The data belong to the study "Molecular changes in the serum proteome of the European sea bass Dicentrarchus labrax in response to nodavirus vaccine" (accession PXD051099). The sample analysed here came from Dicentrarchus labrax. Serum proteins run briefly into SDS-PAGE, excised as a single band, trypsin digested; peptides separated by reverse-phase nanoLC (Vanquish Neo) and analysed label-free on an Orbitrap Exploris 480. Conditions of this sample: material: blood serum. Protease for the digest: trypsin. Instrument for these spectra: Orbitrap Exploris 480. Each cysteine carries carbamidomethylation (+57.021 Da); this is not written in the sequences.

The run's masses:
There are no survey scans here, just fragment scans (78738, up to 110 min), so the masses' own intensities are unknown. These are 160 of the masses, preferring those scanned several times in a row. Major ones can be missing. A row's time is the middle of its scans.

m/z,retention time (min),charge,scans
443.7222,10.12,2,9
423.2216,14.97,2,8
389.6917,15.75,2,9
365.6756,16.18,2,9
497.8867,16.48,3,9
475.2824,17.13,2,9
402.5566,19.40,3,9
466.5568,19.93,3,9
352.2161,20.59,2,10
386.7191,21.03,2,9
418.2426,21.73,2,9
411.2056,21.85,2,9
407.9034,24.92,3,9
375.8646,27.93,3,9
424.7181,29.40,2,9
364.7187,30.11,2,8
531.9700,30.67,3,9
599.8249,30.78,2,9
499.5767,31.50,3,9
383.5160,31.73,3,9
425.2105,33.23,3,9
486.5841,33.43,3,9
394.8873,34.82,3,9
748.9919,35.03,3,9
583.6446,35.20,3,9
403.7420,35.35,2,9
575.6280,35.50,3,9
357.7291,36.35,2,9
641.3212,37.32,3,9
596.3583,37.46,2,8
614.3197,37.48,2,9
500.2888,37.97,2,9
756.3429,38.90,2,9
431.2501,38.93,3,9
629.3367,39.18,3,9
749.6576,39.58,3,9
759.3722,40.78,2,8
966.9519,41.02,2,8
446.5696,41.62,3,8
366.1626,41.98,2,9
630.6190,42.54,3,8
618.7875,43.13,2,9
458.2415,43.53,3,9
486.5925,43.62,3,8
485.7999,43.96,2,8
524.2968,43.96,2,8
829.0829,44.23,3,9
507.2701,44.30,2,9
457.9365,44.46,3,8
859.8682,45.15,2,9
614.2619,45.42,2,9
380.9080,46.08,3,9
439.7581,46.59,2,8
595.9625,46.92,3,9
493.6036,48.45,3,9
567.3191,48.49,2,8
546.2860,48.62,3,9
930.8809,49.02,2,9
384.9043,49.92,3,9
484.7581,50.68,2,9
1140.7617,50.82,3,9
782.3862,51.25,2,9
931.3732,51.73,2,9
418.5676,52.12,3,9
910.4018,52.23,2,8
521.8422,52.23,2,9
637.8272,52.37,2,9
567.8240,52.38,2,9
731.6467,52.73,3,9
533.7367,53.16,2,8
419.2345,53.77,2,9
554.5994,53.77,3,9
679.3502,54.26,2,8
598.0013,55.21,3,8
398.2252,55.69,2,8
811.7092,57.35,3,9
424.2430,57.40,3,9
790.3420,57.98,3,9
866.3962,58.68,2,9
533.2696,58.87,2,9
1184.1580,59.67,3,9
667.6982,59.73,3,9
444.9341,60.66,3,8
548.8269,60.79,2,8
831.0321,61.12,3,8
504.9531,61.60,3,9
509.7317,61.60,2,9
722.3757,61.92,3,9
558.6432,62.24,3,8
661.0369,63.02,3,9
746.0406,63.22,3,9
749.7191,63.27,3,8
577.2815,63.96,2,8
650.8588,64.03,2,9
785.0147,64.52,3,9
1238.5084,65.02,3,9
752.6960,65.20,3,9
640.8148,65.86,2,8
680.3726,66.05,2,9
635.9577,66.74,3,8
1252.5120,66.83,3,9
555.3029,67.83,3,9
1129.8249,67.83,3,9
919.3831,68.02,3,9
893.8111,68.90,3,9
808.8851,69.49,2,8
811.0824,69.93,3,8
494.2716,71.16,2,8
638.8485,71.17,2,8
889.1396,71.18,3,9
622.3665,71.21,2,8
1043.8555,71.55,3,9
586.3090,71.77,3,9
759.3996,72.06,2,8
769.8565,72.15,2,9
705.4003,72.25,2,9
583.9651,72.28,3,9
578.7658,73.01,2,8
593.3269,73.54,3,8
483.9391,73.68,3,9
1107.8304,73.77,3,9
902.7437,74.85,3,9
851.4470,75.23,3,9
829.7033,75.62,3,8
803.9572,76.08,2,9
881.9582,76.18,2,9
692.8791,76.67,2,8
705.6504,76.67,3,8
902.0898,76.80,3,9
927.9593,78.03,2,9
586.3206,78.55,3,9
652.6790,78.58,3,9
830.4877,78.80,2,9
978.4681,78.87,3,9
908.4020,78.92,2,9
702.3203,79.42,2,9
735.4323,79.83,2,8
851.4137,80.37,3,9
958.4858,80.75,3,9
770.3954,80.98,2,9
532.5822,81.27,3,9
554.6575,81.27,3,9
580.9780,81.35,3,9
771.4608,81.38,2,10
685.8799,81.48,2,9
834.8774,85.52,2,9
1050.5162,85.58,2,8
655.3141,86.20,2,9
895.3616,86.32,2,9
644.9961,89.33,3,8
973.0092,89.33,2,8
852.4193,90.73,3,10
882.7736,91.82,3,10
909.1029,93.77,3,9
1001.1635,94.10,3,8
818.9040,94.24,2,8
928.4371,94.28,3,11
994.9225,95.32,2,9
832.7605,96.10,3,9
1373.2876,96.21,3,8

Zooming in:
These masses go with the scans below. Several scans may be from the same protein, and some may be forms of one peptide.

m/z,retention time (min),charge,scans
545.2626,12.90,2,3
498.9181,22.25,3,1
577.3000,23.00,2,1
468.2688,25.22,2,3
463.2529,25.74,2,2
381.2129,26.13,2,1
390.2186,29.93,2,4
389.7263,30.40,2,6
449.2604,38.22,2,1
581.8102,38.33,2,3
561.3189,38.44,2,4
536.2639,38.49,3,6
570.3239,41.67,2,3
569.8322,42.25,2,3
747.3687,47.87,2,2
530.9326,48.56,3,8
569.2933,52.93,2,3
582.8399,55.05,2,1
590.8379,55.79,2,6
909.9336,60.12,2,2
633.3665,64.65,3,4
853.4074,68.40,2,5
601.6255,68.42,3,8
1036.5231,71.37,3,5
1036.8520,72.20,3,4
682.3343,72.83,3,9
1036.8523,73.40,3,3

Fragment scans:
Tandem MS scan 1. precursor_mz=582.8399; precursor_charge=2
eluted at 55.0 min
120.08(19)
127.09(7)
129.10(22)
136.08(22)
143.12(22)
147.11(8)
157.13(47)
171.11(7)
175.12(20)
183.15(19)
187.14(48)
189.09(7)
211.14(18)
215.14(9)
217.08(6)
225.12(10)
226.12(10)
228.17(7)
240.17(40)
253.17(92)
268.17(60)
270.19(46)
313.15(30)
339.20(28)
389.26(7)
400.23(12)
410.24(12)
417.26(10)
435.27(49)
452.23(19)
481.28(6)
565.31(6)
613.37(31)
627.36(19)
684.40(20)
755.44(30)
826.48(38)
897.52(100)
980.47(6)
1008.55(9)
Putative peptide: (+26.02)-LQAAAAPLVER, 90%
Peak labels: 175.12 -> y1 | 613.37 -> y5 | 684.40 -> y6 | 755.44 -> y7 | 826.48 -> y8 | 897.52 -> y9 | 268.17 -> b2 | 339.20 -> b3 | 410.24 -> b4 | 481.28 -> b5 | 1008.55 -> y10-17 | 240.17 -> a2 | 183.15 -> PL-28 internal | 211.14 -> PL internal

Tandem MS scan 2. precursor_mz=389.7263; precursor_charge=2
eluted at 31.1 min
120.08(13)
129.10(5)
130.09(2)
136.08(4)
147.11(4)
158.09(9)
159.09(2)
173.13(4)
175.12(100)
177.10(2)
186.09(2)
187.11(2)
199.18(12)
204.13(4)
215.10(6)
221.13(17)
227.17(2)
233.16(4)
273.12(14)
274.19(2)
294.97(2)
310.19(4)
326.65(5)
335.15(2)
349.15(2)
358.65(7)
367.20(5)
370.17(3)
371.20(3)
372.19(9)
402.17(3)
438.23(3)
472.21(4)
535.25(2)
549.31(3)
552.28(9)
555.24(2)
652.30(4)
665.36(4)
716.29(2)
Putative peptide: LLNAYGK, 99%
Peak labels: 147.11 -> y1 | 204.13 -> y2 | 367.20 -> y3 | 438.23 -> y4 | 552.28 -> y5 | 665.36 -> y6 | 227.17 -> b2 | 129.10 -> y1-18 | 130.09 -> y1-17 | 187.11 -> y2-17 | 535.25 -> y5-17 | 199.18 -> a2 | 136.08 -> imm Y

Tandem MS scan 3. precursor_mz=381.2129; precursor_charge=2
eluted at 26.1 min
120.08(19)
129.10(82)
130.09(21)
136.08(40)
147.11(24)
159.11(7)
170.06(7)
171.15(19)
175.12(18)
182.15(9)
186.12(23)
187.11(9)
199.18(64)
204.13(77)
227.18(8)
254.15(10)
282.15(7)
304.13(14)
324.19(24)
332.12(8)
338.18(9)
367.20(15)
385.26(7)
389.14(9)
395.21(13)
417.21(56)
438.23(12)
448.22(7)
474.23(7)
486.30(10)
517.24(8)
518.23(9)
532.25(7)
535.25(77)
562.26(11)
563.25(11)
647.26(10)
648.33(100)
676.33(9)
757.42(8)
Relative to scan 2, the neutral mass is about 17.03 Da lighter. Shared peaks include scan 2's b2, y1, y2, y3 and y4. Shifted by that mass: scan 2's y5 to 535.25, y6 to 648.33.
Putative peptide: LLN(-17.03)AYGK, 90%
Peak labels: 147.11 -> y1 | 204.13 -> y2 | 367.20 -> y3 | 438.23 -> y4 | 535.25 -> y5 | 648.33 -> y6 | 227.18 -> b2 | 324.19 -> b3 | 129.10 -> y1-18 | 130.09 -> y1-17 | 186.12 -> y2-18 | 187.11 -> y2-17 | 518.23 -> y5-17 | 199.18 -> a2 | 282.15 -> LN(-17.03)A internal | 332.12 -> N(-17.03)AY internal | 389.14 -> N(-17.03)AYG internal | 136.08 -> imm Y

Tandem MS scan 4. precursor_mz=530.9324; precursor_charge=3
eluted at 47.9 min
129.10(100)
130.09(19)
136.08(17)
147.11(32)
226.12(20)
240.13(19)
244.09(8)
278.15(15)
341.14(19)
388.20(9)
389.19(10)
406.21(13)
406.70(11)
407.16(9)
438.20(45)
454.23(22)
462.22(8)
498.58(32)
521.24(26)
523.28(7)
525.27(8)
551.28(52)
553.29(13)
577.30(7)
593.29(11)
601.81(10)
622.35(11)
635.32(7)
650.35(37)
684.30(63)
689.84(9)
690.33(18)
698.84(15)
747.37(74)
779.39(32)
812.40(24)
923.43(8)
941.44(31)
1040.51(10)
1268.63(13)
Putative peptide: PPQDLVEKYDQMK, 99%
Peak labels: 147.11 -> y1 | 278.15 -> y2 | 406.21 -> y3 | 521.24 -> y4 | 684.30 -> y5 | 812.40 -> y6 | 406.70 -> y6^2 | 941.44 -> y7 | 1040.51 -> y8 | 577.30 -> y9^2 | 698.84 -> y11^2 | 747.37 -> y12^2 | 498.58 -> y12^3 | 438.20 -> b4 | 551.28 -> b5 | 650.35 -> b6 | 779.39 -> b7 | 593.29 -> b10^2 | 129.10 -> y1-18 | 130.09 -> y1-17 | 388.20 -> y3-18 | 389.19 -> y3-17 | 923.43 -> y7-18 | 462.22 -> y7-18^2 | 689.84 -> y11-18^2 | 690.33 -> y11-17^2 | 523.28 -> a5 | 622.35 -> a6 | 226.12 -> PQ internal | 244.09 -> QD internal | 341.14 -> PQD internal | 407.16 -> YDQ internal | 454.23 -> PQDL internal | 136.08 -> imm Y

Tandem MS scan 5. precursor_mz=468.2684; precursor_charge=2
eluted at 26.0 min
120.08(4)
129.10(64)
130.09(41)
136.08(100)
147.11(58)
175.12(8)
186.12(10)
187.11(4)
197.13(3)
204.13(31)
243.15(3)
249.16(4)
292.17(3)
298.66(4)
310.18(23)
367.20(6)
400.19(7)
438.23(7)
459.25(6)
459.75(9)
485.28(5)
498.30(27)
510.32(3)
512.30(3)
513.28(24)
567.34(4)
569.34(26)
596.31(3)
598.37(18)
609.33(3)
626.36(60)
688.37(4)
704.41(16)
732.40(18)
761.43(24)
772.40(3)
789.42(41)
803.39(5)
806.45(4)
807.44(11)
Against scan 2, this peptide measures about 157.08 Da heavier. Recurring here: that scan's y1, y2, y3 and y4.
Putative peptide: RLLN(+0.98)AYGK, 95%
Peak labels: 147.11 -> y1 | 204.13 -> y2 | 367.20 -> y3 | 438.23 -> y4 | 498.30 -> b4 | 569.34 -> b5 | 732.40 -> b6 | 789.42 -> b7 | 129.10 -> y1-18 | 130.09 -> y1-17 | 186.12 -> y2-18 | 187.11 -> y2-17 | 772.40 -> b7-17 | 704.41 -> a6 | 761.43 -> a7 | 459.75 -> parent-17^2 | 136.08 -> imm Y

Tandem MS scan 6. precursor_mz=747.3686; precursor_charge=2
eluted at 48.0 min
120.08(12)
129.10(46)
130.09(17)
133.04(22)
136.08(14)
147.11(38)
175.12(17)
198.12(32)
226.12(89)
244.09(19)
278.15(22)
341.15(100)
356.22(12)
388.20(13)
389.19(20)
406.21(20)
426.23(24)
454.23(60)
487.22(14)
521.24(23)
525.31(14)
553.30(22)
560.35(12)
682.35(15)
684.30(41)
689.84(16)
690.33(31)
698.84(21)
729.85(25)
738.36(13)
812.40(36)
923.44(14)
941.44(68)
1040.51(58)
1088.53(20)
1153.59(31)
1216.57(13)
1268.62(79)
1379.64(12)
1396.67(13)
Against scan 4, this peptide measures about 97.05 Da lighter. Recurring here: that scan's y2, y3, y4, y5, y6, y7, y8 and y11^2. Shifted by that mass: that scan's b4 to 341.15 (b3 here), b5 to 454.23 (b4 here), b6 to 553.30 (b5 here), b7 to 682.35 (b6 here).
Putative peptide: PQDLVEKYDQMK, 99%
Peak labels: 147.11 -> y1 | 278.15 -> y2 | 406.21 -> y3 | 521.24 -> y4 | 684.30 -> y5 | 812.40 -> y6 | 941.44 -> y7 | 1040.51 -> y8 | 1153.59 -> y9 | 1268.62 -> y10 | 1396.67 -> y11 | 698.84 -> y11^2 | 226.12 -> b2 | 341.15 -> b3 | 454.23 -> b4 | 553.30 -> b5 | 682.35 -> b6 | 1088.53 -> b9 | 129.10 -> y1-18 | 130.09 -> y1-17 | 388.20 -> y3-18 | 389.19 -> y3-17 | 923.44 -> y7-18 | 1379.64 -> y11-17 | 689.84 -> y11-18^2 | 690.33 -> y11-17^2 | 198.12 -> a2 | 426.23 -> a4 | 738.36 -> parent-18^2 | 244.09 -> QD internal | 136.08 -> imm Y

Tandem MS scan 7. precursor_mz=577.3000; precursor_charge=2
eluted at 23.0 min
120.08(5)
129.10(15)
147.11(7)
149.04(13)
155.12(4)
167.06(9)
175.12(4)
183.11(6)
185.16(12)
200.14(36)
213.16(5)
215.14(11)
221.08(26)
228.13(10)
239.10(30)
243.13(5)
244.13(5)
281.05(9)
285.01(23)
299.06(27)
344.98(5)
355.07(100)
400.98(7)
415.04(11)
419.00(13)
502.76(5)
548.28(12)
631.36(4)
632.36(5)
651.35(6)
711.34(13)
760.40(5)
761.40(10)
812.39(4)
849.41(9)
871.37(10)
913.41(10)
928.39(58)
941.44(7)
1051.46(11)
Against scan 6, the neutral mass is about 340.14 Da lighter. Shared peaks include scan 6's y1, y6 and y7. Shifted by that mass: scan 6's b5 to 213.16 (b2 here).
Putative peptide: LVEKYDQMK, 55%
Peak labels: 147.11 -> y1 | 812.39 -> y6 | 941.44 -> y7 | 213.16 -> b2 | 129.10 -> y1-18 | 185.16 -> a2

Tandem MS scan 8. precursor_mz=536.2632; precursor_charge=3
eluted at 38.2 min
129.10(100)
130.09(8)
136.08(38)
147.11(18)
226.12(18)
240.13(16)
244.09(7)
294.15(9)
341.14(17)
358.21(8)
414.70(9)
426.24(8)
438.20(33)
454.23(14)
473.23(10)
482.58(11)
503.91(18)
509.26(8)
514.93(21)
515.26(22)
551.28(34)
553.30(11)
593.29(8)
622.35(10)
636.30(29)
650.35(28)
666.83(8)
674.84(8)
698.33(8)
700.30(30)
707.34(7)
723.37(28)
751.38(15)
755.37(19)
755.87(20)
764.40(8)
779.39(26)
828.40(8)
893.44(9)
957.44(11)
Against scan 4, this peptide measures about 15.99 Da heavier. The peaks in common include that scan's b4, b5, b6, b7, b10^2 and y1. Shifted by that mass, divided by the ion's charge: scan 4's y2 to 294.15, y5 to 700.30, y6 to 828.40, y6^2 to 414.70, y7 to 957.44.
Putative peptide: PPQDLVEKYDQM(+15.99)K, 99%
Peak labels: 147.11 -> y1 | 294.15 -> y2 | 700.30 -> y5 | 828.40 -> y6 | 414.70 -> y6^2 | 957.44 -> y7 | 755.37 -> y12^2 | 503.91 -> y12^3 | 438.20 -> b4 | 551.28 -> b5 | 650.35 -> b6 | 779.39 -> b7 | 593.29 -> b10^2 | 129.10 -> y1-18 | 130.09 -> y1-17 | 358.21 -> y3-64 | 473.23 -> y4-64 | 636.30 -> y5-64 | 764.40 -> y6-64 | 893.44 -> y7-64 | 698.33 -> y11-17^2 | 723.37 -> y12-64^2 | 622.35 -> a6 | 514.93 -> parent-64^3 | 341.14 -> PQD internal | 454.23 -> PQDL internal | 553.30 -> PQDLV internal | 136.08 -> imm Y | 515.26 -> parent-64^3+i | 755.87 -> y12^2+i

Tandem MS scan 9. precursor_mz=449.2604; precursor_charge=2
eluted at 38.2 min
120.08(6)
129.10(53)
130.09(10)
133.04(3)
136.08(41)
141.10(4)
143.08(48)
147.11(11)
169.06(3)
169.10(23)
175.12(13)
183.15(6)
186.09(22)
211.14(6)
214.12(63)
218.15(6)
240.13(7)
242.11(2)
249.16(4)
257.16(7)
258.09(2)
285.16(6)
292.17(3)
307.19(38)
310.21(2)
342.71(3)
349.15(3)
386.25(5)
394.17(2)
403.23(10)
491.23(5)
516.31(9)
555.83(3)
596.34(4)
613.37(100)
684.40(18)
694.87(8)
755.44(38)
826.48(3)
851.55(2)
Compared with scan 1, the neutral mass is about 267.16 Da lighter. The peaks in common include that scan's y1, y5, y6, y7 and y8. Shifted by that mass: scan 1's b4 to 143.08 (b2 here), b5 to 214.12 (b3 here).
Putative peptide: AAAAPLVER, 99%
Peak labels: 175.12 -> y1 | 403.23 -> y3 | 516.31 -> y4 | 613.37 -> y5 | 307.19 -> y5^2 | 684.40 -> y6 | 342.71 -> y6^2 | 755.44 -> y7 | 826.48 -> y8 | 143.08 -> b2 | 214.12 -> b3 | 285.16 -> b4 | 596.34 -> y5-17 | 257.16 -> a4 | 141.10 -> AP-28 internal | 169.10 -> AP internal | 183.15 -> PL-28 internal | 211.14 -> PL internal | 240.13 -> AAP internal | 310.21 -> PLV internal

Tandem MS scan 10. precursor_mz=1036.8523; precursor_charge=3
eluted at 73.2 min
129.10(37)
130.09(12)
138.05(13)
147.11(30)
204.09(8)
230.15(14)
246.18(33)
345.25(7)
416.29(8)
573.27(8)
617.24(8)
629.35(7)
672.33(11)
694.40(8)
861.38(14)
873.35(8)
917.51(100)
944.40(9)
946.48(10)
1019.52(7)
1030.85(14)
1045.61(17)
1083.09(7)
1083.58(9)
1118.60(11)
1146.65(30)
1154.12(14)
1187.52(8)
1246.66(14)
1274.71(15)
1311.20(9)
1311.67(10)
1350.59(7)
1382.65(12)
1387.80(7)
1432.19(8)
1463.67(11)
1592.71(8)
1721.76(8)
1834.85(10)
Putative peptide: VGDSEQ(+0.98)GQAAKDYIEELQTKPEFQAVVK, 95%
Peak labels: 147.11 -> y1 | 246.18 -> y2 | 345.25 -> y3 | 416.29 -> y4 | 917.51 -> y8 | 1045.61 -> y9 | 1146.65 -> y10 | 1274.71 -> y11 | 1387.80 -> y12 | 694.40 -> y12^2 | 1083.09 -> y18^2 | 1118.60 -> y19^2 | 1154.12 -> y20^2 | 1246.66 -> y22^2 | 946.48 -> y25^3 | 617.24 -> b6 | 873.35 -> b9 | 944.40 -> b10 | 1187.52 -> b12 | 1350.59 -> b13 | 1463.67 -> b14 | 1592.71 -> b15 | 1721.76 -> b16 | 861.38 -> b16^2 | 1834.85 -> b17 | 1382.65 -> b25^2 | 1432.19 -> b26^2 | 130.09 -> y1-17 | 629.35 -> y11-17^2 | 129.10 -> a2 | 1030.85 -> parent-18^3 | 230.15 -> TK internal | 573.27 -> PEFQA internal | 672.33 -> PEFQAV internal

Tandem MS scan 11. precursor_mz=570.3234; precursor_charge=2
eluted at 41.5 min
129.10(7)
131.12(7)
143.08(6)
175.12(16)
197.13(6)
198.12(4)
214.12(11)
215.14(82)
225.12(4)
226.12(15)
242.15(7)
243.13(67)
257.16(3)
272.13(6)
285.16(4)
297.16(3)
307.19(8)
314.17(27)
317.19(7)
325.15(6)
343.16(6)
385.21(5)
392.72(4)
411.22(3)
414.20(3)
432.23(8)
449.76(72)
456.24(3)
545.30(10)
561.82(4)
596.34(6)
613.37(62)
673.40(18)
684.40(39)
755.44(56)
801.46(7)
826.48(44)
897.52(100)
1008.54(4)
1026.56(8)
Against scan 1, this peptide measures about 25.03 Da lighter. The peaks in common include that scan's y1, y5, y6, y7, y8 and y9. Shifted by that mass: scan 1's b2 to 243.13, b3 to 314.17, b4 to 385.21, b5 to 456.24.
Putative peptide: LQ(+0.98)AAAAPLVER, 99%
Peak labels: 175.12 -> y1 | 613.37 -> y5 | 307.19 -> y5^2 | 684.40 -> y6 | 755.44 -> y7 | 826.48 -> y8 | 897.52 -> y9 | 1026.56 -> y10 | 243.13 -> b2 | 314.17 -> b3 | 385.21 -> b4 | 456.24 -> b5 | 596.34 -> y5-17 | 1008.54 -> y10-18 | 225.12 -> b2-18 | 215.14 -> a2 | 561.82 -> parent-17^2 | 143.08 -> AA internal | 214.12 -> AAA internal | 272.13 -> Q(+0.98)AA internal | 285.16 -> AAAA internal | 343.16 -> Q(+0.98)AAA internal

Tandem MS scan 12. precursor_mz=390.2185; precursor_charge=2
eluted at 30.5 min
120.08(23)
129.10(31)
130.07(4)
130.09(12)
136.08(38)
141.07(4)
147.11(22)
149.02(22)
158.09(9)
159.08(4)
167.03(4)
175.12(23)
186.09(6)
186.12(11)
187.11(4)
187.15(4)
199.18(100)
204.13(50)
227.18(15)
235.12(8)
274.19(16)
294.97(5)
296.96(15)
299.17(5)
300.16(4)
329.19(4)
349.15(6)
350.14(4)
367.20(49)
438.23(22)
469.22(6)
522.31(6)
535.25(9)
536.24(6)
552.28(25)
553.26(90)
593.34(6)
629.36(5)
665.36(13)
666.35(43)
Relative to scan 2, the neutral mass is about 0.98 Da heavier. Shared peaks include that scan's b2, y1, y2, y3 and y4. Moved by the same mass: that scan's y5 to 553.26, y6 to 666.35.
Putative peptide: LLN(+0.98)AYGK, 99%
Peak labels: 147.11 -> y1 | 204.13 -> y2 | 367.20 -> y3 | 438.23 -> y4 | 553.26 -> y5 | 666.35 -> y6 | 227.18 -> b2 | 129.10 -> y1-18 | 130.09 -> y1-17 | 186.12 -> y2-18 | 187.11 -> y2-17 | 536.24 -> y5-17 | 199.18 -> a2 | 350.14 -> N(+0.98)AY internal | 136.08 -> imm Y

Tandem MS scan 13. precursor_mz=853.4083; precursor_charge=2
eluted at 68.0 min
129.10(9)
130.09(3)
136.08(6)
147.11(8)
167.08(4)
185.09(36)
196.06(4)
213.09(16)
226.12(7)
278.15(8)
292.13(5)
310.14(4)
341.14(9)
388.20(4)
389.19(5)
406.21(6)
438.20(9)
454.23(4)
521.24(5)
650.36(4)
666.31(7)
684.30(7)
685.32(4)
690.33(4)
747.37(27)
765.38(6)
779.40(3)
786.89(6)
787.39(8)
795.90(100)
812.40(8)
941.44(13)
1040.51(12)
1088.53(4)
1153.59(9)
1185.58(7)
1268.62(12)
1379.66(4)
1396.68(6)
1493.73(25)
Compared with scan 4, this peptide measures about 115.03 Da heavier. The peaks in common include scan 4's y2, y3, y4, y5, y6, y7, y8 and y12^2. Shifted by that mass: that scan's b5 to 666.31 (b6 here), b6 to 765.38 (b7 here).
Putative peptide: DPPQDLVEKYDQMK, 99%
Peak labels: 147.11 -> y1 | 278.15 -> y2 | 406.21 -> y3 | 521.24 -> y4 | 684.30 -> y5 | 812.40 -> y6 | 941.44 -> y7 | 1040.51 -> y8 | 1153.59 -> y9 | 1268.62 -> y10 | 1396.68 -> y11 | 1493.73 -> y12 | 747.37 -> y12^2 | 795.90 -> y13^2 | 213.09 -> b2 | 310.14 -> b3 | 438.20 -> b4 | 666.31 -> b6 | 765.38 -> b7 | 1185.58 -> b10 | 129.10 -> y1-18 | 130.09 -> y1-17 | 388.20 -> y3-18 | 389.19 -> y3-17 | 1379.66 -> y11-17 | 690.33 -> y11-17^2 | 786.89 -> y13-18^2 | 787.39 -> y13-17^2 | 292.13 -> b3-18 | 185.09 -> a2 | 226.12 -> PQ internal | 341.14 -> PQD internal | 454.23 -> PQDL internal | 650.36 -> PPQDLV internal | 136.08 -> imm Y

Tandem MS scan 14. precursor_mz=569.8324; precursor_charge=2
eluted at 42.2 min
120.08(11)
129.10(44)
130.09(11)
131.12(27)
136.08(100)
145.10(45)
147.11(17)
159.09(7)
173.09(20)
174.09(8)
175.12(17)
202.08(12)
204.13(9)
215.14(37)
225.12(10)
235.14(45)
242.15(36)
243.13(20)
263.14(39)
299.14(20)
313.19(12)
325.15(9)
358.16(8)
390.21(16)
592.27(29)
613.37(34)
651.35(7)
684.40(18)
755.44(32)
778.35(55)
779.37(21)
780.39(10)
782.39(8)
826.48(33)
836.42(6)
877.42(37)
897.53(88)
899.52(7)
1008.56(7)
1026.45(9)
Relative to scan 11, this peptide measures about 0.98 Da lighter. Shared peaks include that scan's y1, y5, y6, y7 and y8. Shifted by that mass: that scan's b2 to 242.15, b3 to 313.19.
Putative peptide: LQAAAAPLVER, 99%
Peak labels: 175.12 -> y1 | 613.37 -> y5 | 684.40 -> y6 | 755.44 -> y7 | 826.48 -> y8 | 242.15 -> b2 | 313.19 -> b3 | 225.12 -> b2-17

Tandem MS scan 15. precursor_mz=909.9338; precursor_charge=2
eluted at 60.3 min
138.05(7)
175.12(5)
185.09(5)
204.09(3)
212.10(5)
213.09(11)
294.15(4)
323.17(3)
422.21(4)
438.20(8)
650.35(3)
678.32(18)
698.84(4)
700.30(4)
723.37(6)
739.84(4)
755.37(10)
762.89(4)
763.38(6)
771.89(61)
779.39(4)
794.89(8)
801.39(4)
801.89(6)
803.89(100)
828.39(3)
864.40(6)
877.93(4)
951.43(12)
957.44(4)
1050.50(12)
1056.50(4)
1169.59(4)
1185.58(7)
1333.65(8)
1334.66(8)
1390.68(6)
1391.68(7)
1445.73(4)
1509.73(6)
Relative to scan 8, this peptide measures about 212.09 Da heavier. Recurring here: scan 8's y2, y5, y6, y7 and y12^2.
Putative peptide: PDPPQDLVEKYDQM(+15.99)K, 99%
Peak labels: 294.15 -> y2 | 422.21 -> y3 | 700.30 -> y5 | 828.39 -> y6 | 957.44 -> y7 | 1056.50 -> y8 | 1169.59 -> y9 | 1509.73 -> y12 | 755.37 -> y12^2 | 803.89 -> y13^2 | 213.09 -> b2 | 1445.73 -> y12-64 | 723.37 -> y12-64^2 | 771.89 -> y13-64^2 | 794.89 -> y13-18^2 | 185.09 -> a2 | 877.93 -> parent-64^2 | 323.17 -> PPQ internal | 438.20 -> DPPQ internal | 650.35 -> PPQDLV internal

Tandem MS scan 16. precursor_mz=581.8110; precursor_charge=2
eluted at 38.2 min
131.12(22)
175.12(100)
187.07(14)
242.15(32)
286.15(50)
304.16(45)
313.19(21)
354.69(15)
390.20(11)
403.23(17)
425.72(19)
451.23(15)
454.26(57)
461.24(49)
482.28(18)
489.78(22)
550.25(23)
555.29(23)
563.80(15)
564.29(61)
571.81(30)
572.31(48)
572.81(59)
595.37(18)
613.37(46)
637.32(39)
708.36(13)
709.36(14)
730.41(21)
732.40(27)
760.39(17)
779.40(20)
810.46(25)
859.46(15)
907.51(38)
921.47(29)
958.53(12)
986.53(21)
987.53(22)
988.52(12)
Putative peptide: unidentified

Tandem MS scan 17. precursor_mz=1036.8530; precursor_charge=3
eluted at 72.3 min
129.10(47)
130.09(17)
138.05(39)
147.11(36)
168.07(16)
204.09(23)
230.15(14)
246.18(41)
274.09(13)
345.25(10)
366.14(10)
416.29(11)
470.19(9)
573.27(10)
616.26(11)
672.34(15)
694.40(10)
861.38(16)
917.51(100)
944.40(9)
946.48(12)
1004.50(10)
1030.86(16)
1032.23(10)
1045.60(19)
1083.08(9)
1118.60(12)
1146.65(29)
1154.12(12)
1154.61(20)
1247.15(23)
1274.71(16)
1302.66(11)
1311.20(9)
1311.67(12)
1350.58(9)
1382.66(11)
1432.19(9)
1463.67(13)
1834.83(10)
The same precursor as scan 10. A modification may sit on another residue here, which would move the fragments between the two sites. Recurring here: scan 10's y9, y10, y11, y12^2, y18^2, y19^2, y20^2 and y25^3.
Putative peptide: VGDSEQGQ(+0.98)AAKDYIEELQTKPEFQAVVK, 90%
Peak labels: 147.11 -> y1 | 246.18 -> y2 | 345.25 -> y3 | 416.29 -> y4 | 917.51 -> y8 | 1045.60 -> y9 | 1146.65 -> y10 | 1274.71 -> y11 | 694.40 -> y12^2 | 1083.08 -> y18^2 | 1118.60 -> y19^2 | 1154.12 -> y20^2 | 1247.15 -> y22^2 | 1311.20 -> y23^2 | 946.48 -> y25^3 | 616.26 -> b6 | 944.40 -> b10 | 1350.58 -> b13 | 1463.67 -> b14 | 861.38 -> b16^2 | 1834.83 -> b17 | 1382.66 -> b25^2 | 1432.19 -> b26^2 | 130.09 -> y1-17 | 1302.66 -> y23-17^2 | 470.19 -> b5-18 | 129.10 -> a2 | 1030.86 -> parent-18^3 | 230.15 -> TK internal | 573.27 -> PEFQA internal | 672.34 -> PEFQAV internal

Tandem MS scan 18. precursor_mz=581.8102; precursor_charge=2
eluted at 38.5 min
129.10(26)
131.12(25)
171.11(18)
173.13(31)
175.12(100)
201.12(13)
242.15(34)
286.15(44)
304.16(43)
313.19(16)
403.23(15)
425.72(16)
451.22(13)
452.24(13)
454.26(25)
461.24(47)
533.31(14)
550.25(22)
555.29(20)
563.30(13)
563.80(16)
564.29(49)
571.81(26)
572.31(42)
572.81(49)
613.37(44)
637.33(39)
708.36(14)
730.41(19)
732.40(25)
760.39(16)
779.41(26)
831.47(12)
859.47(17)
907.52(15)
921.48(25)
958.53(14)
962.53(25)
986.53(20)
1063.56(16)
Putative peptide: unidentified

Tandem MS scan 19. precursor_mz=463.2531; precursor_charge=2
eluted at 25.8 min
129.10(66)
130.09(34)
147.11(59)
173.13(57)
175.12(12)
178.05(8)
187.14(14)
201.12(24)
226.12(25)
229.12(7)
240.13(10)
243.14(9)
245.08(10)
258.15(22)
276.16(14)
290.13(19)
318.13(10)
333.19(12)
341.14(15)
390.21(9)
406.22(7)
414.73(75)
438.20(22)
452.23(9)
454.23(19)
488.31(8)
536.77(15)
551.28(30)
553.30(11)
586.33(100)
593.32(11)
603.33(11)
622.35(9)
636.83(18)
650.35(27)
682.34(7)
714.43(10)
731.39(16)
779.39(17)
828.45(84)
Against scan 4, this peptide measures about 665.28 Da lighter. The peaks in common include that scan's b4, b5, b6, b7 and y1. Shifted by that mass, divided by the ion's charge: scan 4's y7 to 276.16 (y2 here), y12^2 to 414.73 (y7^2 here).
Putative peptide: PPQDLVEK, 99%
Peak labels: 147.11 -> y1 | 276.16 -> y2 | 488.31 -> y4 | 603.33 -> y5 | 731.39 -> y6 | 828.45 -> y7 | 414.73 -> y7^2 | 438.20 -> b4 | 551.28 -> b5 | 650.35 -> b6 | 779.39 -> b7 | 129.10 -> y1-18 | 130.09 -> y1-17 | 258.15 -> y2-18 | 406.22 -> y7-17^2 | 622.35 -> a6 | 201.12 -> DL-28 internal | 226.12 -> PQ internal | 229.12 -> DL internal | 341.14 -> PQD internal | 454.23 -> PQDL internal | 553.30 -> PQDLV internal | 682.34 -> PQDLVE internal

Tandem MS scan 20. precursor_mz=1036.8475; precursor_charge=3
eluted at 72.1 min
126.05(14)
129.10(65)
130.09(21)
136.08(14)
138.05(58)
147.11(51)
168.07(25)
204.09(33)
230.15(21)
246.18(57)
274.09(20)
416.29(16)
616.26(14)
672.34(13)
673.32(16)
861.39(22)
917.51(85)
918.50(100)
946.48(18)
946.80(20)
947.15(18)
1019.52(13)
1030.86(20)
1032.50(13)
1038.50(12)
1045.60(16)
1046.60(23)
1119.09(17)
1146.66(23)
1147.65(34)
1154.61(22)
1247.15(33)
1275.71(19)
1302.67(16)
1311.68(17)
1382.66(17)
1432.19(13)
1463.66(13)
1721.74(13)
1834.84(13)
Putative peptide: VGDSEQGQAAKDYIEELQ(+0.98)TKPEFQAVVK, 40% or VGDSEQGQAAKDYIEELQTKPEFQ(+0.98)AVVK, 30%
The doubt is over which residue is modified.
Peak labels (top candidate): 147.11 -> y1 | 246.18 -> y2 | 416.29 -> y4 | 917.51 -> y8 | 1045.60 -> y9 | 1146.66 -> y10 | 1275.71 -> y11 | 1019.52 -> y17^2 | 1119.09 -> y19^2 | 1154.61 -> y20^2 | 1247.15 -> y22^2 | 946.48 -> y25^3 | 616.26 -> b6 | 1382.66 -> b25^2 | 1432.19 -> b26^2 | 130.09 -> y1-17 | 1302.67 -> y23-17^2 | 129.10 -> a2 | 1030.86 -> parent-18^3 | 230.15 -> TK internal | 672.34 -> PEFQAV internal | 136.08 -> imm Y

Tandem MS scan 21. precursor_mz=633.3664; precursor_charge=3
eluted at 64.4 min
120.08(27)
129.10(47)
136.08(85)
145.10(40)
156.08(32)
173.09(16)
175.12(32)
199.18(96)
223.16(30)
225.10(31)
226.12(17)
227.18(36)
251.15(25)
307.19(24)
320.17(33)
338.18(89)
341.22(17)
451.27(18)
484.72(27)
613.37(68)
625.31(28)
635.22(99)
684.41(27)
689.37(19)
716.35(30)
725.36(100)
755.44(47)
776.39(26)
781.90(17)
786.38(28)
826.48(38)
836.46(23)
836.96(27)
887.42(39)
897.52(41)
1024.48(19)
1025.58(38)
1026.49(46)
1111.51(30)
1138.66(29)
Relative to scan 14, this peptide measures about 759.43 Da heavier. Recurring here: scan 14's y1, y5, y6, y7 and y8.
Putative peptide: LLNAYGKLQAAAAPLVER, 99%
Peak labels: 175.12 -> y1 | 613.37 -> y5 | 307.19 -> y5^2 | 684.41 -> y6 | 755.44 -> y7 | 826.48 -> y8 | 897.52 -> y9 | 1025.58 -> y10 | 1138.66 -> y11 | 836.46 -> y16^2 | 227.18 -> b2 | 341.22 -> b3 | 199.18 -> a2 | 136.08 -> imm Y | 836.96 -> y16^2+i

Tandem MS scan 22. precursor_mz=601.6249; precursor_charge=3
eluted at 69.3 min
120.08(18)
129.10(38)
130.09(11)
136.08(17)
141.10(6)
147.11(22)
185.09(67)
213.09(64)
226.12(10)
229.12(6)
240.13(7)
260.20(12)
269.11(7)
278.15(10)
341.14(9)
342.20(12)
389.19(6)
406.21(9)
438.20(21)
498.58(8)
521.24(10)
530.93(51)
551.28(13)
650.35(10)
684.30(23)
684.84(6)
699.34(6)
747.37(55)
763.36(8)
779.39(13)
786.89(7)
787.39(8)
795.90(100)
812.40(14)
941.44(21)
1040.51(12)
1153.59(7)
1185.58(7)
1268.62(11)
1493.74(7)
Against scan 15, this peptide measures about 16.00 Da lighter. Recurring here: scan 15's b2. Shifted by that mass: that scan's y2 to 278.15, y3 to 406.21, y5 to 684.30, y6 to 812.40, y7 to 941.44.
Putative peptide: PDPPQDLVEKYDQMK, 99%
Peak labels: 147.11 -> y1 | 278.15 -> y2 | 406.21 -> y3 | 521.24 -> y4 | 684.30 -> y5 | 812.40 -> y6 | 941.44 -> y7 | 1040.51 -> y8 | 1153.59 -> y9 | 1268.62 -> y10 | 1493.74 -> y12 | 747.37 -> y12^2 | 498.58 -> y12^3 | 795.90 -> y13^2 | 530.93 -> y13^3 | 213.09 -> b2 | 763.36 -> b7 | 129.10 -> y1-18 | 130.09 -> y1-17 | 786.89 -> y13-18^2 | 787.39 -> y13-17^2 | 389.19 -> b4-18 | 551.28 -> b10-18^2 | 185.09 -> a2 | 226.12 -> PQ internal | 229.12 -> DL internal | 341.14 -> PQD internal | 342.20 -> LVE internal | 438.20 -> DPPQ internal | 650.35 -> PPQDLV internal | 136.08 -> imm Y

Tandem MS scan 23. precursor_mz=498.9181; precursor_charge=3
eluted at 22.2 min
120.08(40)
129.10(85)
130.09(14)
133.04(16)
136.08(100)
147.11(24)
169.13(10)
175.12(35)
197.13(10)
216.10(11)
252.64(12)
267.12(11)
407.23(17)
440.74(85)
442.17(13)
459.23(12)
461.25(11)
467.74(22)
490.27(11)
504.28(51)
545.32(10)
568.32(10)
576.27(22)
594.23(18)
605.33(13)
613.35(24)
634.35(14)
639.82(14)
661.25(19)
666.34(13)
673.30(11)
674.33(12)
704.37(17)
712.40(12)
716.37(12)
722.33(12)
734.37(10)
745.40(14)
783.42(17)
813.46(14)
Putative peptide: YDQM(+15.99)KTVFYKR, 90%
Peak labels: 175.12 -> y1 | 613.35 -> y4 | 712.40 -> y5 | 813.46 -> y6 | 407.23 -> y6^2 | 666.34 -> y10^2 | 120.08 -> imm F | 136.08 -> imm Y

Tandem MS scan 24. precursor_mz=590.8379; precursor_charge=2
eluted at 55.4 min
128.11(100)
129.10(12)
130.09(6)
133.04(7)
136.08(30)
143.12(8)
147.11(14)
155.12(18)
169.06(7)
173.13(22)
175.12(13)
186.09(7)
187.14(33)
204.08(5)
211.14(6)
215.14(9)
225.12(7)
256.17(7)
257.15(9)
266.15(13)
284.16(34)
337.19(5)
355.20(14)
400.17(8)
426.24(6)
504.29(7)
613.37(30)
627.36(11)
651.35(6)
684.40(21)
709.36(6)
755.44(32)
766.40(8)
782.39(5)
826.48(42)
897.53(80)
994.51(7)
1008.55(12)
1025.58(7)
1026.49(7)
Compared with scan 14, the neutral mass is about 42.01 Da heavier. Shared peaks include that scan's y1, y5, y6, y7 and y8. Moved by the same mass: that scan's b2 to 284.16, b3 to 355.20.
Putative peptide: (+42.01)-LQAAAAPLVER, 85%
Peak labels: 175.12 -> y1 | 613.37 -> y5 | 684.40 -> y6 | 755.44 -> y7 | 826.48 -> y8 | 1025.58 -> y10 | 284.16 -> b2 | 355.20 -> b3 | 426.24 -> b4 | 1008.55 -> y10-17 | 504.29 -> y10-18^2 | 266.15 -> b2-18 | 337.19 -> b3-18 | 128.11 -> a1 | 256.17 -> a2 | 211.14 -> PL internal

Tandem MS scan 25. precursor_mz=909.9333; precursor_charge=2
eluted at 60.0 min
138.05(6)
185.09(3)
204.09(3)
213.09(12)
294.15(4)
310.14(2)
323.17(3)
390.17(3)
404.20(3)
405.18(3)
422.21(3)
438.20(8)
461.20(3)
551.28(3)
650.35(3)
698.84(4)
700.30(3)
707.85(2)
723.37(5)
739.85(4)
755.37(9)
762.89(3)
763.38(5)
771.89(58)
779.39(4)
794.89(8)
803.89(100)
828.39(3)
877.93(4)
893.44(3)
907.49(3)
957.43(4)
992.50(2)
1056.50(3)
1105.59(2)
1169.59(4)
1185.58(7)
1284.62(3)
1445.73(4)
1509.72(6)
The same precursor as scan 15 and at about the same time. The peaks in common include that scan's y5, y6, y7, y8, y9, y12, y12^2 and y13^2.
Putative peptide: PDPPQDLVEKYDQM(+15.99)K, 99%
Peak labels: 294.15 -> y2 | 422.21 -> y3 | 700.30 -> y5 | 828.39 -> y6 | 957.43 -> y7 | 1056.50 -> y8 | 1169.59 -> y9 | 1284.62 -> y10 | 1509.72 -> y12 | 755.37 -> y12^2 | 803.89 -> y13^2 | 213.09 -> b2 | 310.14 -> b3 | 404.20 -> y3-18 | 405.18 -> y3-17 | 893.44 -> y7-64 | 1105.59 -> y9-64 | 1445.73 -> y12-64 | 723.37 -> y12-64^2 | 771.89 -> y13-64^2 | 794.89 -> y13-18^2 | 551.28 -> b10-18^2 | 185.09 -> a2 | 877.93 -> parent-64^2 | 323.17 -> PPQ internal | 438.20 -> DPPQ internal | 650.35 -> PPQDLV internal

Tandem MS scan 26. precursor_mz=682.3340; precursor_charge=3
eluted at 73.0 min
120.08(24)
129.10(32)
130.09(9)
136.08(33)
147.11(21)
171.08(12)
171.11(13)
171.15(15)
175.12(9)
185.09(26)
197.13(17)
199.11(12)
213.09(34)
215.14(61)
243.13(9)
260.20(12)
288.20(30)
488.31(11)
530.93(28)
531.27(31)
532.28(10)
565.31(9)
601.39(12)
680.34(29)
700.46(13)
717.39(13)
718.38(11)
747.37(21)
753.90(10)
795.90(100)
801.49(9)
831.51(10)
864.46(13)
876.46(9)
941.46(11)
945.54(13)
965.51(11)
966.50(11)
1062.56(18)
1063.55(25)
Relative to scan 22, the neutral mass is about 242.13 Da heavier. The peaks in common include that scan's y1, y12^2 and y13^2.
Putative peptide: EIPDPPQDLVEKYDQMK, 90%
Peak labels: 147.11 -> y1 | 747.37 -> y12^2 | 795.90 -> y13^2 | 243.13 -> b2 | 129.10 -> y1-18 | 130.09 -> y1-17 | 215.14 -> a2 | 136.08 -> imm Y

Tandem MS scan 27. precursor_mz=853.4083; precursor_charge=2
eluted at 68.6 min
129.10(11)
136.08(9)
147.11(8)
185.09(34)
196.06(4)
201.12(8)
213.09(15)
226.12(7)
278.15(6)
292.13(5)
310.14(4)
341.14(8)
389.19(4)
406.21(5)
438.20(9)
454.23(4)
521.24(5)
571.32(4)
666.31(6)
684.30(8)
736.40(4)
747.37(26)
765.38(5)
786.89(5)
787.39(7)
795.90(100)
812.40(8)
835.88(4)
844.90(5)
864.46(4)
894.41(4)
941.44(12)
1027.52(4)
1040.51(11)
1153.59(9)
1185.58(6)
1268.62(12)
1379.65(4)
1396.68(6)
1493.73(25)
The same precursor as scan 13. Shared peaks include scan 13's y7, y8, y9, y10, y11, y12, y12^2 and y13^2.
Putative peptide: DPPQDLVEKYDQMK, 99%
Peak labels: 147.11 -> y1 | 278.15 -> y2 | 406.21 -> y3 | 521.24 -> y4 | 684.30 -> y5 | 812.40 -> y6 | 941.44 -> y7 | 1040.51 -> y8 | 1153.59 -> y9 | 1268.62 -> y10 | 1396.68 -> y11 | 1493.73 -> y12 | 747.37 -> y12^2 | 795.90 -> y13^2 | 213.09 -> b2 | 310.14 -> b3 | 438.20 -> b4 | 666.31 -> b6 | 765.38 -> b7 | 894.41 -> b8 | 1185.58 -> b10 | 129.10 -> y1-18 | 389.19 -> y3-17 | 1379.65 -> y11-17 | 786.89 -> y13-18^2 | 787.39 -> y13-17^2 | 292.13 -> b3-18 | 185.09 -> a2 | 844.90 -> parent-17^2 | 226.12 -> PQ internal | 341.14 -> PQD internal | 454.23 -> PQDL internal | 136.08 -> imm Y

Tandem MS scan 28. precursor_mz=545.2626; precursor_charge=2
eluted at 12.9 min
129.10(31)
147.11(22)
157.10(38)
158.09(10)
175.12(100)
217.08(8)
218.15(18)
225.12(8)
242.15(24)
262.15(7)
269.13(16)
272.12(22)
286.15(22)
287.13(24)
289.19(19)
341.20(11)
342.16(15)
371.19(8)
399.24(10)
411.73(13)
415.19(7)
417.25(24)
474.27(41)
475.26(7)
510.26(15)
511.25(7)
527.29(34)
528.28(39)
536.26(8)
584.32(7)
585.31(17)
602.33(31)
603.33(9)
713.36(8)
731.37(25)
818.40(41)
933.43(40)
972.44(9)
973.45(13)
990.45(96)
Putative peptide: VGDSEQGQAAK, 99%
Peak labels: 147.11 -> y1 | 218.15 -> y2 | 289.19 -> y3 | 417.25 -> y4 | 474.27 -> y5 | 602.33 -> y6 | 731.37 -> y7 | 818.40 -> y8 | 933.43 -> y9 | 990.45 -> y10 | 157.10 -> b2 | 272.12 -> b3 | 399.24 -> y4-18 | 585.31 -> y6-17 | 713.36 -> y7-18 | 972.44 -> y10-18 | 129.10 -> a2 | 536.26 -> parent-18^2 | 217.08 -> SE internal

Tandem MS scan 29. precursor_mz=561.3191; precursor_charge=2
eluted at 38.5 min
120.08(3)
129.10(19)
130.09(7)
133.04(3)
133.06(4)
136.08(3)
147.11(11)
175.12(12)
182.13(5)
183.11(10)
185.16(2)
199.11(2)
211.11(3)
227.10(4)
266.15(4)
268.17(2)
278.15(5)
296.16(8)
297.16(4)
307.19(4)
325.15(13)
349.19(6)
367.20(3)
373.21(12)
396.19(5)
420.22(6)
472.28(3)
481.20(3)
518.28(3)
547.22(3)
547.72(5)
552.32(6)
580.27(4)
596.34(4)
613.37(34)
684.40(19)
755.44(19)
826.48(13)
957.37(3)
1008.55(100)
Compared with scan 14, this peptide measures about 17.03 Da lighter. The peaks in common include scan 14's y1, y5, y6, y7 and y8. Moved by the same mass: scan 14's b3 to 296.16.
Putative peptide: LQ(-17.03)AAAAPLVER, 70%
Peak labels: 175.12 -> y1 | 613.37 -> y5 | 307.19 -> y5^2 | 684.40 -> y6 | 755.44 -> y7 | 826.48 -> y8 | 1008.55 -> y10 | 296.16 -> b3 | 367.20 -> b4 | 596.34 -> y5-17 | 278.15 -> b3-18 | 349.19 -> b4-18 | 420.22 -> b5-18 | 268.17 -> a3 | 552.32 -> parent-18^2 | 325.15 -> Q(-17.03)AAA internal

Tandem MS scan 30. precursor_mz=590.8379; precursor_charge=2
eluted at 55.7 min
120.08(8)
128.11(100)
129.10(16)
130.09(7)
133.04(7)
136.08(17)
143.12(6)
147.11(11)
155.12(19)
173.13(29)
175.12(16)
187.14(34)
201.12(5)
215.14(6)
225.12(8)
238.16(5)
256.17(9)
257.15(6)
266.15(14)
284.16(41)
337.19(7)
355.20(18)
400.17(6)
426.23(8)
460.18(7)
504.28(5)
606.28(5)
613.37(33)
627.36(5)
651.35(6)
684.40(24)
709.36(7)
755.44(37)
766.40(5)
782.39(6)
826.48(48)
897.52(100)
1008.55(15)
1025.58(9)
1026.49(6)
Same precursor as scan 24 and at about the same time. Recurring here: that scan's b3, b4, y1, y5, y6, y7, y8 and y10.
Putative peptide: (+42.01)-LQAAAAPLVER, 85%
Peak labels: 175.12 -> y1 | 613.37 -> y5 | 684.40 -> y6 | 755.44 -> y7 | 826.48 -> y8 | 897.52 -> y9 | 1025.58 -> y10 | 284.16 -> b2 | 355.20 -> b3 | 426.23 -> b4 | 1008.55 -> y10-17 | 504.28 -> y10-18^2 | 266.15 -> b2-18 | 337.19 -> b3-18 | 128.11 -> a1 | 256.17 -> a2

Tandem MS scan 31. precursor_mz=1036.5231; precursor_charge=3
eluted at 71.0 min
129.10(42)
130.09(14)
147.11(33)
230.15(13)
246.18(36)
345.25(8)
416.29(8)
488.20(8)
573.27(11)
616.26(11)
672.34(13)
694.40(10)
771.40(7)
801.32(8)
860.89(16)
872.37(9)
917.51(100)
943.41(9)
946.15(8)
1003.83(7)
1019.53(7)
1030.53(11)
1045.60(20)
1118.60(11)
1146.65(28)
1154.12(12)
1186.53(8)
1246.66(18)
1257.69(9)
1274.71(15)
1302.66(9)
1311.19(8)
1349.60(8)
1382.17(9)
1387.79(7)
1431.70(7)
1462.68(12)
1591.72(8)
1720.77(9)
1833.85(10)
Against scan 10, the neutral mass is about 0.99 Da lighter. Shared peaks include scan 10's y9, y10, y11, y12, y12^2, y19^2, y20^2 and y22^2. Shifted by that mass: scan 10's b6 to 616.26, b9 to 872.37, b10 to 943.41, b12 to 1186.53, b13 to 1349.60.
Putative peptide: VGDSEQGQAAKDYIEELQTKPEFQAVVK, 99%
Peak labels: 147.11 -> y1 | 246.18 -> y2 | 345.25 -> y3 | 416.29 -> y4 | 917.51 -> y8 | 1045.60 -> y9 | 1146.65 -> y10 | 1274.71 -> y11 | 1387.79 -> y12 | 694.40 -> y12^2 | 1118.60 -> y19^2 | 1154.12 -> y20^2 | 1246.66 -> y22^2 | 946.15 -> y25^3 | 488.20 -> b5 | 616.26 -> b6 | 872.37 -> b9 | 943.41 -> b10 | 1186.53 -> b12 | 1349.60 -> b13 | 1462.68 -> b14 | 1591.72 -> b15 | 1720.77 -> b16 | 860.89 -> b16^2 | 1833.85 -> b17 | 1382.17 -> b25^2 | 1431.70 -> b26^2 | 130.09 -> y1-17 | 1257.69 -> y11-17 | 129.10 -> a2 | 1030.53 -> parent-18^3 | 230.15 -> TK internal | 573.27 -> PEFQA internal | 672.34 -> PEFQAV internal

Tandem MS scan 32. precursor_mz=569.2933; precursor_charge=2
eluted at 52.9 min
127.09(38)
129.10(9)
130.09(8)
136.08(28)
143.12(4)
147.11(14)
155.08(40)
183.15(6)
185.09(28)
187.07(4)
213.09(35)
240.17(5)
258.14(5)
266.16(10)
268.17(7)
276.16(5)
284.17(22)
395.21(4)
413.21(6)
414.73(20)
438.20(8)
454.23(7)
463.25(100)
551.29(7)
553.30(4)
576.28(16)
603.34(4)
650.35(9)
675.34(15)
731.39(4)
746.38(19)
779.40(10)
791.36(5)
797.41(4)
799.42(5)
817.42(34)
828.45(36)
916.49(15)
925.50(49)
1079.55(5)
Against scan 19, the neutral mass is about 212.08 Da heavier. Shared peaks include that scan's y1, y2, y5, y6, y7 and y7^2.
Putative peptide: PDPPQDLVEK, 99%
Peak labels: 147.11 -> y1 | 276.16 -> y2 | 603.34 -> y5 | 731.39 -> y6 | 828.45 -> y7 | 414.73 -> y7^2 | 925.50 -> y8 | 463.25 -> y8^2 | 213.09 -> b2 | 129.10 -> y1-18 | 130.09 -> y1-17 | 258.14 -> y2-18 | 185.09 -> a2 | 438.20 -> DPPQ internal | 553.30 -> PQDLV internal | 650.35 -> PPQDLV internal

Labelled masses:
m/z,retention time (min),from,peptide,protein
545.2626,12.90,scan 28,VGDSEQGQAAK,apoa2
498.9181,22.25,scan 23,YDQM(+15.99)KTVFYKR,apoa2
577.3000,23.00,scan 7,LVEKYDQMK (uncertain),"apoa2, if the peptide is right"
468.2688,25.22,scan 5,RLLN(+0.98)AYGK,apoa2
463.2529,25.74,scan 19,PPQDLVEK,apoa2
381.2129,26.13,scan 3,LLN(-17.03)AYGK,apoa2
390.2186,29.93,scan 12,LLN(+0.98)AYGK,apoa2
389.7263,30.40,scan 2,LLNAYGK,apoa2
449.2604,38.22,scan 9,AAAAPLVER,apoa2
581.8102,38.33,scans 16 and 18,no label,-
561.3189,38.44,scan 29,LQ(-17.03)AAAAPLVER (uncertain),"apoa2, if the peptide is right"
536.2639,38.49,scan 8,PPQDLVEKYDQM(+15.99)K,apoa2
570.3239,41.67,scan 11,LQ(+0.98)AAAAPLVER,apoa2
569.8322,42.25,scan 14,LQAAAAPLVER,apoa2
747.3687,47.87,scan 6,PQDLVEKYDQMK,apoa2
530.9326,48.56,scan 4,PPQDLVEKYDQMK,apoa2
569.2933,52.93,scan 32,PDPPQDLVEK,apoa2
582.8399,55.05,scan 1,(+26.02)-LQAAAAPLVER,apoa2
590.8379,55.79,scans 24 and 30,(+42.01)-LQAAAAPLVER,apoa2
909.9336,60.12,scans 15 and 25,PDPPQDLVEKYDQM(+15.99)K,apoa2
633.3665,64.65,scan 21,LLNAYGKLQAAAAPLVER,apoa2
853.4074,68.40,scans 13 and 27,DPPQDLVEKYDQMK,apoa2
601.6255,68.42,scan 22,PDPPQDLVEKYDQMK,apoa2
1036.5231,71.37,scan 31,VGDSEQGQAAKDYIEELQTKPEFQAVVK,apoa2
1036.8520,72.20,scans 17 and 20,VGDSEQGQ(+0.98)AAKDYIEELQTKPEFQAVVK,apoa2
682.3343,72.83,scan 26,EIPDPPQDLVEKYDQMK,apoa2
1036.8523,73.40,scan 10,VGDSEQ(+0.98)GQAAKDYIEELQTKPEFQAVVK,apoa2

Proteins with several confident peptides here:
- Scans 1, 2, 3, 4, 5, 6, 8, 9, 10, 11, 12, 13, 14, 15, 17, 19, 21, 22, 23, 24, 25, 26, 27, 28, 30, 31 and 32: 15 peptides of Apolipoprotein A-II (apoa2, A0A8C4DAE6). These scans cover residues 21-89 of its 143 residues. Scans 7, 20 and 29 may belong here too.